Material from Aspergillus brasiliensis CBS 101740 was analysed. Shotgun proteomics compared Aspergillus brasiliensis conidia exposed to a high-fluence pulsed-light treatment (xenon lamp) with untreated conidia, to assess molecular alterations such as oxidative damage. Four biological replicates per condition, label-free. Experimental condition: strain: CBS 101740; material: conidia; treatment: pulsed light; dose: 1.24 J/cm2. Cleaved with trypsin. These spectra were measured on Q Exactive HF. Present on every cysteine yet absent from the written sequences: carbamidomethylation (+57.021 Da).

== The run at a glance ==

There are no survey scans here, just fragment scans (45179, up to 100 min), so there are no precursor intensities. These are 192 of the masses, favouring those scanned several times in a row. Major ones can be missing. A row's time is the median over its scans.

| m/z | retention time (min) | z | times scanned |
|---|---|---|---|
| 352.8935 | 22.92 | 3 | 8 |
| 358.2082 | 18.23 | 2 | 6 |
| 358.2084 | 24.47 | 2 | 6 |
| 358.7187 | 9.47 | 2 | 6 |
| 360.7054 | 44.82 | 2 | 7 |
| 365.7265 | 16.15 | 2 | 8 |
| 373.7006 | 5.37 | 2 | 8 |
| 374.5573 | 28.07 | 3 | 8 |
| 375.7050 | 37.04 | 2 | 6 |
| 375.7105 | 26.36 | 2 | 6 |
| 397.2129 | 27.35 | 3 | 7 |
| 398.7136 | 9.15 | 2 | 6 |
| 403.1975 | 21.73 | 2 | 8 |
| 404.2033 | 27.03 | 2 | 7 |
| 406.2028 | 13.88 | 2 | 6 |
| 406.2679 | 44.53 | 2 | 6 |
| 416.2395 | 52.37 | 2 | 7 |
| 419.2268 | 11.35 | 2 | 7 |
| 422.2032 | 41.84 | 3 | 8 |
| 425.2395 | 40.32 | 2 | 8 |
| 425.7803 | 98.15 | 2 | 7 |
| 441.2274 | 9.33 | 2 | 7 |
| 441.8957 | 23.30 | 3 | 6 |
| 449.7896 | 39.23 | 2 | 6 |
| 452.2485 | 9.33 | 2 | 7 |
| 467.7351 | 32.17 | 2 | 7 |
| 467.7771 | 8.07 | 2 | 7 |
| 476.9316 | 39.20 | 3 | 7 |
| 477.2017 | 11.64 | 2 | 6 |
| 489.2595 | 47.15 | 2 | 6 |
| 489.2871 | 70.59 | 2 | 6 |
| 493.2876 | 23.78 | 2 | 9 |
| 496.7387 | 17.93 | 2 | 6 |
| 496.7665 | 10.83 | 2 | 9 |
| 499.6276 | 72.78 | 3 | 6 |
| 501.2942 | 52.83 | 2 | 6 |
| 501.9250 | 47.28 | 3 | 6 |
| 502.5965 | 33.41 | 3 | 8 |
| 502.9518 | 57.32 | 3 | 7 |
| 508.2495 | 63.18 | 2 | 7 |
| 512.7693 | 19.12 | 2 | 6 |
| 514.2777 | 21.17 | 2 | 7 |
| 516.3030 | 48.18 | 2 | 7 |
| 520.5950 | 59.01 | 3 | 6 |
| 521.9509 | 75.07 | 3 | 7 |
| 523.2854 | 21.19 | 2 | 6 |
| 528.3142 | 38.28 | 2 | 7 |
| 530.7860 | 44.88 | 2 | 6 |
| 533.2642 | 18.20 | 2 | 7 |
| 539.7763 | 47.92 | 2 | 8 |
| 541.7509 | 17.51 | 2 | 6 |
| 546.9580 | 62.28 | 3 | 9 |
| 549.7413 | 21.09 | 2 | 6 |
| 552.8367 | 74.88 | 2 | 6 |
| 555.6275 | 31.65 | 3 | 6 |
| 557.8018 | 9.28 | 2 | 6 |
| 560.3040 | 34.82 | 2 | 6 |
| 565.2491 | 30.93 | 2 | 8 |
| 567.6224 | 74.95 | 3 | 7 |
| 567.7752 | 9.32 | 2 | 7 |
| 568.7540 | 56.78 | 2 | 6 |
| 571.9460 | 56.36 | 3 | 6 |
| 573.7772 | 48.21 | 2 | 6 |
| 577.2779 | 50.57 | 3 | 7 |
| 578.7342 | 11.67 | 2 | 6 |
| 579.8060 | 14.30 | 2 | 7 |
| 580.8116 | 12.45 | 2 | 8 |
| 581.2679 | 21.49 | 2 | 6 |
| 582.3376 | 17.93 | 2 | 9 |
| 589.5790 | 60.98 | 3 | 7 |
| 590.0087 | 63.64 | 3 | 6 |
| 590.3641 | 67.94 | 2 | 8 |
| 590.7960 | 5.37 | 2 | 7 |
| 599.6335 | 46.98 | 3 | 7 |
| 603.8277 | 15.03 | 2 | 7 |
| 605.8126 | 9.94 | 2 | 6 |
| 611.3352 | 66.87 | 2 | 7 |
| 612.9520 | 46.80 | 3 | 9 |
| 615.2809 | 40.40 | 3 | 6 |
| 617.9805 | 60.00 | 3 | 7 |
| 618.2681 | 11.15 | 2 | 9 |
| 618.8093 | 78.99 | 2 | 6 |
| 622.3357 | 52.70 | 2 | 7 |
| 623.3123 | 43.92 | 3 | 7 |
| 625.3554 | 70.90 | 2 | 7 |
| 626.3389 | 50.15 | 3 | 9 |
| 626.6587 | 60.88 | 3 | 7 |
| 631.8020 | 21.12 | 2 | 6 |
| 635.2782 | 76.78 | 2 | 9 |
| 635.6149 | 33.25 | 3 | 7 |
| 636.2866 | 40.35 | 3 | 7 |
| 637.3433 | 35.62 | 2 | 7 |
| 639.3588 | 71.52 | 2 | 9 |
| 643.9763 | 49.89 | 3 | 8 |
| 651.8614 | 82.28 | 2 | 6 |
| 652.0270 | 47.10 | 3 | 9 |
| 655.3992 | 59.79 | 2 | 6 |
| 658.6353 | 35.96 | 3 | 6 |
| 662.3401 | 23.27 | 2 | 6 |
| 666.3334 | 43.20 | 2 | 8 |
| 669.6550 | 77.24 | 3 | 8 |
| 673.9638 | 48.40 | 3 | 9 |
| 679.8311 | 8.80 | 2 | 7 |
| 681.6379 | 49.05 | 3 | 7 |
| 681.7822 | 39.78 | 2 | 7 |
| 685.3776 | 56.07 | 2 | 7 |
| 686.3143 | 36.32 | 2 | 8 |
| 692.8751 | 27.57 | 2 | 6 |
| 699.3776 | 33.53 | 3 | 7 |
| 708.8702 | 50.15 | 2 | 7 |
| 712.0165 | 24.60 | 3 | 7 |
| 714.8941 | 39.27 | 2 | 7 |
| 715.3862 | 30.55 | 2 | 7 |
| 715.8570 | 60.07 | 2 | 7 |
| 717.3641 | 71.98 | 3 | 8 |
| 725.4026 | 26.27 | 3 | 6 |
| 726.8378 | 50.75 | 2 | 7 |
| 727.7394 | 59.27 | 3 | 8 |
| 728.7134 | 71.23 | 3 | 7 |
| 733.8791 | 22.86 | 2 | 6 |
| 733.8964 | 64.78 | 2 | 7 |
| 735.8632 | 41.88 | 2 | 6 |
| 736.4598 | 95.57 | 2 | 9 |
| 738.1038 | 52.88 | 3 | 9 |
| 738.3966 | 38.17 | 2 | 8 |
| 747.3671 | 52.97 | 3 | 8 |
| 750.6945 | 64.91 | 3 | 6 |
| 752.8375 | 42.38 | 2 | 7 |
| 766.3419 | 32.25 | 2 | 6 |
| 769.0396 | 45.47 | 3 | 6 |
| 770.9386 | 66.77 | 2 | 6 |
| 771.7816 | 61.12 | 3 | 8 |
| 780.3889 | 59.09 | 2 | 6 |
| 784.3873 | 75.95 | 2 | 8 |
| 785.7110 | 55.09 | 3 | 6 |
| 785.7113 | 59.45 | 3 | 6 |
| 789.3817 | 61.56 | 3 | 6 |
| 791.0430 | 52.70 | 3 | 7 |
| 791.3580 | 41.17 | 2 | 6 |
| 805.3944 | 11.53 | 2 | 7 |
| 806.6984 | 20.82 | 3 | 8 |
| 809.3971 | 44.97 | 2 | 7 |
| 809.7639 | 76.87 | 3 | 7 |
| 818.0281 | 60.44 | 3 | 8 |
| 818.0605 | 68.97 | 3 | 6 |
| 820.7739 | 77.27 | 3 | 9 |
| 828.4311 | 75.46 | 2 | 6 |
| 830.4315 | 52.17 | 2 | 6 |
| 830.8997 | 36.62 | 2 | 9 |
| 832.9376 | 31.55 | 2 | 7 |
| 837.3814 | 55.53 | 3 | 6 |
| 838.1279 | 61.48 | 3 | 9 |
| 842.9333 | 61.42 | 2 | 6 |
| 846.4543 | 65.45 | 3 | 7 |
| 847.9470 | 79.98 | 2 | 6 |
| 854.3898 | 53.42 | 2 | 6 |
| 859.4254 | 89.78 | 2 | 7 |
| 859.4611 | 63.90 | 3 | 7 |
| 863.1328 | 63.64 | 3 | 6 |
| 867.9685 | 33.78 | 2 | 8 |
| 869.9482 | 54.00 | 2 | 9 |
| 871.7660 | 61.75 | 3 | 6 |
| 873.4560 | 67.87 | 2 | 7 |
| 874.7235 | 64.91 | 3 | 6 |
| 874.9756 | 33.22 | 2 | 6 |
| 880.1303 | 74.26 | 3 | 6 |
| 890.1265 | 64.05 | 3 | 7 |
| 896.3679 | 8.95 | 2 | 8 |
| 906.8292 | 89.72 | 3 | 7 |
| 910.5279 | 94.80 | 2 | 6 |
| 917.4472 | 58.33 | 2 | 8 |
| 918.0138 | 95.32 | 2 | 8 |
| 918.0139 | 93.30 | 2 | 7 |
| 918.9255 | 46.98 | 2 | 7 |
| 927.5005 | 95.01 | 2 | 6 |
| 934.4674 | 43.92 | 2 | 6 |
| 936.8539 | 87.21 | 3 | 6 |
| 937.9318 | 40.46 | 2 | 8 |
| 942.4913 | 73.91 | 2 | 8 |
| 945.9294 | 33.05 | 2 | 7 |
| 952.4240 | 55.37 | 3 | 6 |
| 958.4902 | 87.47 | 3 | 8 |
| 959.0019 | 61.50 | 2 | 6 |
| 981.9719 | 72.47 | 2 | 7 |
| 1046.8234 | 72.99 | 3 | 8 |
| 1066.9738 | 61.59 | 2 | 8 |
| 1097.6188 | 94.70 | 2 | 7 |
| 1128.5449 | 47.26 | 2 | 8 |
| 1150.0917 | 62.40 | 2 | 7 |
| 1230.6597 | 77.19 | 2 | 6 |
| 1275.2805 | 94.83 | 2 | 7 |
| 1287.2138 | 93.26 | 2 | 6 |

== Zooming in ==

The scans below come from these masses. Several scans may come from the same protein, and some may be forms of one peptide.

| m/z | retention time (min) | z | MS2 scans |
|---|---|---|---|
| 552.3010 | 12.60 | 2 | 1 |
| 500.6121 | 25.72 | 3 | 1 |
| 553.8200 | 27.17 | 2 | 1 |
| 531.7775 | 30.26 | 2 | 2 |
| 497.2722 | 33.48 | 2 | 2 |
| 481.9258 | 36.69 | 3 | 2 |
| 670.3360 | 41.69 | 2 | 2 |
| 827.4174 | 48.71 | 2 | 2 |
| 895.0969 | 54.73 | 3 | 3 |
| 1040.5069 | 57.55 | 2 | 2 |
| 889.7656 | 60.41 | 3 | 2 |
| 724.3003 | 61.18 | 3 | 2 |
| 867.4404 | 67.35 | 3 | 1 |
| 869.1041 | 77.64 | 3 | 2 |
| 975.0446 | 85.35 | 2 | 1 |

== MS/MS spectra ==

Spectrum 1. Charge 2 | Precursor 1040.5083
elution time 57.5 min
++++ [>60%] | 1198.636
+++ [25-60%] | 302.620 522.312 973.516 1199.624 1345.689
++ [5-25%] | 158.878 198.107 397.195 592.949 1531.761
Ion assignments: 522.312 y(4)+ | 973.516 y(9)+ | 1198.636 y(11)+ | 1345.689 y(12)+ | 1531.761 y(13)+
Leading candidate: GYGGDVWFPQPAPADHPLR, 90%

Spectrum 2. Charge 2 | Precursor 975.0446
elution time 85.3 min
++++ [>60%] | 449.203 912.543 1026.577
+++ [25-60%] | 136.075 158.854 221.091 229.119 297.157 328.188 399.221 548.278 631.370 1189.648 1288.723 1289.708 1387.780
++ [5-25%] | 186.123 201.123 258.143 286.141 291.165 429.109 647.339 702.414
Ion assignments: 291.165 y(3)+ | 631.370 y(7)+ | 702.414 y(8)+ | 912.543 y(10)+ | 1026.577 y(11)+ | 1189.648 y(12)+ | 1288.723 y(13)+ | 1387.780 y(14)+ | 221.091 b(2)+ | 449.203 b(4)+ | 186.123 y(2)-H2O+ | 201.123 int(LS) | 229.119 int(ID) | 258.143 int(LSG) | 286.141 int(GID) | 399.221 int(GIDI) | 136.075 immonium Y
Leading candidate: YGIDIVVYNPLAGGLLSGK, 99%

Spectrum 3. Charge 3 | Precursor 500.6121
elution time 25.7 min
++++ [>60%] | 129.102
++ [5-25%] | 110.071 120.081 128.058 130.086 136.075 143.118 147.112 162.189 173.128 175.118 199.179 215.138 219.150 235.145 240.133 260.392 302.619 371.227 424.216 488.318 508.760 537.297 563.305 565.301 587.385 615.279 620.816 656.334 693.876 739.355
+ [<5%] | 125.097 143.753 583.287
Ion assignments: 147.112 y(1)+ | 424.216 y(3)+ | 537.297 y(4)+ | 508.760 y(9)++ | 565.301 y(10)++ | 693.876 y(12)++ | 371.227 b(3)+ | 129.102 y(1)-H2O+ | 130.086 y(1)-NH3+ | 620.816 y(11)-H2O++ | 110.071 immonium H | 136.075 immonium Y
Leading candidate: LKELGADHVINYK, 99%

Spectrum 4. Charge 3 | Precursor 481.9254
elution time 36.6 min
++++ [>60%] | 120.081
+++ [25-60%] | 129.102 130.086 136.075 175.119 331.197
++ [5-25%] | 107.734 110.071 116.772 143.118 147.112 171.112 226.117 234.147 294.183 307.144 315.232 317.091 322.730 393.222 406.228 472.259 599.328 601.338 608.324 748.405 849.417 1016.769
Ion assignments: 147.112 y(1)+ | 234.147 y(2)+ | 331.197 y(3)+ | 599.328 y(10)++ | 601.338 b(5)+ | 748.405 b(6)+ | 129.102 y(1)-H2O+ | 130.086 y(1)-NH3+ | 120.081 immonium F | 136.075 immonium Y
Leading candidate: FVRPTFTYTPSK, 99%

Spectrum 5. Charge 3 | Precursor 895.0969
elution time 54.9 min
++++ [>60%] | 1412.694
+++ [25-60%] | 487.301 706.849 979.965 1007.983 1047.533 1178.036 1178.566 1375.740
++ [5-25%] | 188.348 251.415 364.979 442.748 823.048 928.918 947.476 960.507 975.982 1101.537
Ion assignments: 487.301 y(4)+ | 960.507 y(9)+ | 1047.533 y(10)+ | 1178.566 y(11)+ | 1412.694 y(13)+ | 706.849 y(13)++ | 1007.983 y(20)++ | 1178.036 y(23)++
Leading candidate: TVQGPWGGGNAM[+15.9949]VPHMSGTSIDAQIR, 90%

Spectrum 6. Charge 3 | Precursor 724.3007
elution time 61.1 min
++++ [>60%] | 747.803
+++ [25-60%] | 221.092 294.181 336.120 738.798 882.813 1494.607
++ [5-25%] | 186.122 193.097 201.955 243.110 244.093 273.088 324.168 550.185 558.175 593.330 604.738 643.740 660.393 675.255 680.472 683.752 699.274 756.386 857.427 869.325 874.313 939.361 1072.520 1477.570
Ion assignments: nothing assigned
Leading candidate: no confident match

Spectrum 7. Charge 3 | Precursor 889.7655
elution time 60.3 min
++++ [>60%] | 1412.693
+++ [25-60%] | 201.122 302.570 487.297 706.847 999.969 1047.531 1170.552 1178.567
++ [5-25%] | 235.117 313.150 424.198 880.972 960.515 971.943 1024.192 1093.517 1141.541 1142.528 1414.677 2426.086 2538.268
Relative to scan 5, this peptide measures about 15.99 Da lighter. Recurring here: scan 5's y(4)+, y(9)+, y(10)+, y(11)+, y(13)+ and y(13)++. Moved by the same mass, divided by the ion's charge: scan 5's y(20)++ to 999.969.
Ion assignments: 487.297 y(4)+ | 960.515 y(9)+ | 1047.531 y(10)+ | 1178.567 y(11)+ | 1412.693 y(13)+ | 706.847 y(13)++ | 999.969 y(20)++ | 1141.541 y(22)++ | 201.122 b(2)+ | 235.117 int(PH)
Leading candidate: TVQGPWGGGNAMVPHMSGTSIDAQIR, 90%

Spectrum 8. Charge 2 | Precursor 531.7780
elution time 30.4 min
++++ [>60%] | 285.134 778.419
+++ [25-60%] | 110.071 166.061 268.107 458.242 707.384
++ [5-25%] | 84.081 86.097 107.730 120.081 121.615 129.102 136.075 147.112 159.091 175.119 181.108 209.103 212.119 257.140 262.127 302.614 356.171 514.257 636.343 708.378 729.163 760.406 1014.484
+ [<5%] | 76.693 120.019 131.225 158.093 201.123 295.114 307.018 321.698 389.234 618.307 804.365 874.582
Ion assignments: 175.119 y(1)+ | 636.343 y(5)+ | 707.384 y(6)+ | 778.419 y(7)+ | 458.242 y(8)++ | 285.134 b(2)+ | 356.171 b(3)+ | 158.093 y(1)-NH3+ | 760.406 y(7)-H2O+ | 257.140 a(2)+ | 181.108 int(HA-CO) | 201.123 int(SL) | 209.103 int(HA) | 86.097 immonium L/I | 110.071 immonium H | 120.081 immonium F
Leading candidate: FHAASLNFR, 99%

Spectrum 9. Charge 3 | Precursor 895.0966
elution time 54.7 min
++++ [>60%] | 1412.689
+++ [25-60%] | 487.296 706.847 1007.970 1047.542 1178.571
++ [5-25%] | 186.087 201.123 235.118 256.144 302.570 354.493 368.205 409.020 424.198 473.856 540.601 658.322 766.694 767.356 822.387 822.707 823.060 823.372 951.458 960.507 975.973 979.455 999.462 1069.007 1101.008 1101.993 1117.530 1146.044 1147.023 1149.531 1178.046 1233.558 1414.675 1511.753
The same precursor as scan 5 and at about the same time. Shared peaks include scan 5's y(4)+, y(9)+, y(10)+, y(11)+, y(13)+, y(13)++, y(20)++ and y(23)++.
Ion assignments: 487.296 y(4)+ | 960.507 y(9)+ | 1047.542 y(10)+ | 1178.571 y(11)+ | 658.322 y(12)++ | 1412.689 y(13)+ | 706.847 y(13)++ | 1511.753 y(14)+ | 979.455 y(19)++ | 1007.970 y(20)++ | 1101.008 y(21)++ | 1149.531 y(22)++ | 1178.046 y(23)++ | 201.123 b(2)+ | 975.973 y(20)-CH4SO++ | 999.462 y(20)-NH3++ | 1069.007 y(21)-CH4SO++ | 1117.530 y(22)-CH4SO++ | 1146.044 y(23)-CH4SO++ | 1233.558 y(24)-NH3++ | 822.387 b(9)-H2O+ | 823.372 b(9)-NH3+ | 186.087 int(QG) | 235.118 int(PH)
Leading candidate: TVQGPWGGGNAM[+15.9949]VPHMSGTSIDAQIR, 99%

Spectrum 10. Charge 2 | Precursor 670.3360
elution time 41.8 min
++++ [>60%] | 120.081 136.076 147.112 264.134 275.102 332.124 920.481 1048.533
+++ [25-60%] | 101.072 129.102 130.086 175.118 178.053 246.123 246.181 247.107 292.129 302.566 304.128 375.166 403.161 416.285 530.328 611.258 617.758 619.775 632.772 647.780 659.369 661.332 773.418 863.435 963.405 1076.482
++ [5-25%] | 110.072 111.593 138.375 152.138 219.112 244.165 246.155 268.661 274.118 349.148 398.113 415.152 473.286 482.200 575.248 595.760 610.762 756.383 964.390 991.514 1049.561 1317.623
Ion assignments: 147.112 y(1)+ | 246.181 y(2)+ | 416.285 y(4)+ | 530.328 y(5)+ | 659.369 y(6)+ | 773.418 y(7)+ | 920.481 y(8)+ | 991.514 y(9)+ | 1048.533 y(10)+ | 292.129 b(2)+ | 349.148 b(3)+ | 129.102 y(1)-H2O+ | 130.086 y(1)-NH3+ | 756.383 y(7)-NH3+ | 274.118 b(2)-H2O+ | 275.102 b(2)-NH3+ | 332.124 b(3)-NH3+ | 403.161 b(4)-NH3+ | 963.405 b(9)-H2O+ | 964.390 b(9)-NH3+ | 1076.482 b(10)-H2O+ | 101.072 a(1)+ | 264.134 a(2)+ | 661.332 parent-H2O++ | 219.112 int(AF) | 120.081 immonium F | 136.076 immonium Y
Leading candidate: QYGAFNENGLVK, 99%

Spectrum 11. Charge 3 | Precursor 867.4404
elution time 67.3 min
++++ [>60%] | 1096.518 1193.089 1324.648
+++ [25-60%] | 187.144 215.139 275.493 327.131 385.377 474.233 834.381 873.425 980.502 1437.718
Ion assignments: 1096.518 y(11)+ | 1324.648 y(13)+ | 1437.718 y(14)+ | 215.139 b(2)+ | 187.144 a(2)+ | 327.131 int(PDN)
Leading candidate: LTPDNVGVDHIIEVGGSGTLNESFK as its M+2 isotope, 50% or LTPDN[+0.9840]VGVDHIIEVGGSGTLNESFK as its M+1 isotope, 10%
Deamidation and a 13C precursor both add about 1 Da.

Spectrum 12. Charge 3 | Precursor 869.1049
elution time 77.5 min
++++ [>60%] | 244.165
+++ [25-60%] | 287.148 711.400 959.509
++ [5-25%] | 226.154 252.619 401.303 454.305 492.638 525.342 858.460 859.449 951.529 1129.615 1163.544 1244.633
Ion assignments: 244.165 y(2)+ | 454.305 y(4)+ | 525.342 y(5)+ | 711.400 y(7)+ | 858.460 y(8)+ | 959.509 y(9)+ | 1129.615 y(11)+ | 1244.633 y(12)+ | 226.154 y(2)-H2O+ | 287.148 a(2)+
Leading candidate: QWTVLNKDNDFDGLTFGEAPIPK, 90%

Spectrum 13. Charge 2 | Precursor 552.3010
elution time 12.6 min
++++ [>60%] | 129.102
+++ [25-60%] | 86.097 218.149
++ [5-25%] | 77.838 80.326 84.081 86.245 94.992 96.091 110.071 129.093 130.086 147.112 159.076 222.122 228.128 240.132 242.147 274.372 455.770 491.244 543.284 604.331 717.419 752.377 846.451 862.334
Ion assignments: 147.112 y(1)+ | 218.149 y(2)+ | 491.244 y(5)+ | 604.331 y(6)+ | 717.419 y(7)+ | 846.451 y(8)+ | 129.102 y(1)-H2O+ | 130.086 y(1)-NH3+ | 240.132 b(2)-H2O+ | 84.081 immonium K-NH3 | 86.097 immonium L/I
Leading candidate: EKELLGTDAK, 99%

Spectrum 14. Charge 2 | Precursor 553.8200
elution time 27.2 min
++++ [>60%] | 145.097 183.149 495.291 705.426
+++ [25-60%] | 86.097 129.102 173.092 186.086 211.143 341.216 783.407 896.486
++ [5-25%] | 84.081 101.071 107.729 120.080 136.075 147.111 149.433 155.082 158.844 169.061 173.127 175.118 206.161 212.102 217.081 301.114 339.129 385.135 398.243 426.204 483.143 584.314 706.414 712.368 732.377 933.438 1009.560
Ion assignments: 175.118 y(1)+ | 584.314 y(5)+ | 712.368 y(6)+ | 783.407 y(7)+ | 896.486 y(8)+ | 1009.560 y(9)+ | 211.143 b(2)+ | 183.149 a(2)+ | 86.097 immonium L/I | 101.071 immonium Q
Leading candidate: PLLAQNPTPR, 99%
Likely co-fragmented peptide: ANDTPLPGPPK, charge 2, m/z 553.80; its peaks: 147.111 y(1)+ | 186.086 b(2)+ | 301.114 b(3)+ | 341.216 y(3)+ | 495.291 y(5)+ | 705.426 y(7)+

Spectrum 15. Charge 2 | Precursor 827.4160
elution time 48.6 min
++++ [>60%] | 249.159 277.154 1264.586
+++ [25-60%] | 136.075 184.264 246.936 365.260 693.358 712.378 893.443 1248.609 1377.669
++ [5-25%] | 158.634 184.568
Ion assignments: 693.358 y(6)+ | 893.443 y(8)+ | 1264.586 y(12)+ | 1377.669 y(13)+ | 277.154 b(2)+ | 249.159 a(2)+ | 136.075 immonium Y
Leading candidate: IYIGGEQEAFTAQAR, 90%

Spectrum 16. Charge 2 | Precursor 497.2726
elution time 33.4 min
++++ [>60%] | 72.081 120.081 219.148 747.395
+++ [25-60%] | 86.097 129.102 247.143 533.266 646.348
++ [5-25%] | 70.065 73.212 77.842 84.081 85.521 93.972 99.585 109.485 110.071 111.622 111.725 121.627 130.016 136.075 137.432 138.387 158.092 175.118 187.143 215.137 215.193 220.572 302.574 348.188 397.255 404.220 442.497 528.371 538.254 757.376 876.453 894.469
Ion assignments: 175.118 y(1)+ | 404.220 y(3)+ | 533.266 y(4)+ | 646.348 y(5)+ | 747.395 y(6)+ | 894.469 y(7)+ | 247.143 b(2)+ | 348.188 b(3)+ | 158.092 y(1)-NH3+ | 876.453 y(7)-H2O+ | 219.148 a(2)+ | 187.143 int(TL-CO) | 215.137 int(TL) | 72.081 immonium V | 86.097 immonium L/I | 120.081 immonium F
Leading candidate: VFTLEQTR, 99%

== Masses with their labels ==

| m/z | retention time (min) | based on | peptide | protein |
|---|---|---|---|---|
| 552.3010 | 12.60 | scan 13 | EKELLGTDAK | NADH dehydrogenase [ubiquinone] 1 alpha subcomplex subunit 13 (A0A1L9UKN1) |
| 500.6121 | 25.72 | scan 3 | LKELGADHVINYK | Enoyl reductase (ER) domain-containing protein (A0A1L9UHT2) |
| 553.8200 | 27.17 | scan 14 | PLLAQNPTPR | NADP-dependent oxidoreductase domain-containing protein (A0A1L9UPB6) |
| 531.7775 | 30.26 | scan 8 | FHAASLNFR | Enoyl reductase (ER) domain-containing protein (A0A1L9UHT2) |
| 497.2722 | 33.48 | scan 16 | VFTLEQTR | Enoyl reductase (ER) domain-containing protein (A0A1L9UHT2) |
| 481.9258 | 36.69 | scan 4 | FVRPTFTYTPSK | NADH dehydrogenase [ubiquinone] 1 alpha subcomplex subunit 13 (A0A1L9UKN1) |
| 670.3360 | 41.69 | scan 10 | QYGAFNENGLVK | Enoyl reductase (ER) domain-containing protein (A0A1L9UHT2) |
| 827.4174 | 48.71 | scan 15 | IYIGGEQEAFTAQAR | NADP-dependent oxidoreductase domain-containing protein (A0A1L9UPB6) |
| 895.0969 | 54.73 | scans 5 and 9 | TVQGPWGGGNAM[+15.9949]VPHMSGTSIDAQIR | Formate dehydrogenase (A0A1L9UBY3) |
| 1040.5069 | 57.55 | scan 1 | GYGGDVWFPQPAPADHPLR | Formate dehydrogenase (A0A1L9UBY3) |
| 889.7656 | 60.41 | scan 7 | TVQGPWGGGNAMVPHMSGTSIDAQIR | Formate dehydrogenase (A0A1L9UBY3) |
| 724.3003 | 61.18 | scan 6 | no label | - |
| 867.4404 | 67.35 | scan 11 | LTPDNVGVDHIIEVGGSGTLNESFK as its M+2 isotope (only a guess) | Enoyl reductase (ER) domain-containing protein (A0A1L9UHT2), if the peptide is right |
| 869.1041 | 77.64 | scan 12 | QWTVLNKDNDFDGLTFGEAPIPK | Enoyl reductase (ER) domain-containing protein (A0A1L9UHT2) |
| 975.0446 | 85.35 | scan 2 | YGIDIVVYNPLAGGLLSGK | NADP-dependent oxidoreductase domain-containing protein (A0A1L9UPB6) |

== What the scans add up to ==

- Scans 1, 5, 7 and 9: 2 peptides of Formate dehydrogenase (ASPBRDRAFT_132104, A0A1L9UBY3). These scans cover residues 333-377 of its 419 residues.
- Scans 2, 14 and 15: 3 peptides of NADP-dependent oxidoreductase domain-containing protein (ASPBRDRAFT_28791, A0A1L9UPB6). These scans cover residues 2-11, 55-69 and 193-211 of its 350 residues.
- Scans 3, 8, 10, 12 and 16: 5 peptides of Enoyl reductase (ER) domain-containing protein (ASPBRDRAFT_126966, A0A1L9UHT2). These scans cover residues 8-30, 40-48, 123-134, 206-218 and 320-327 of its 347 residues. Scan 11 may belong here too.
- Scans 4 and 13: 2 peptides of NADH dehydrogenase [ubiquinone] 1 alpha subcomplex subunit 13 (ASPBRDRAFT_43482, A0A1L9UKN1). These scans cover residues 89-98 and 105-116 of its 119 residues.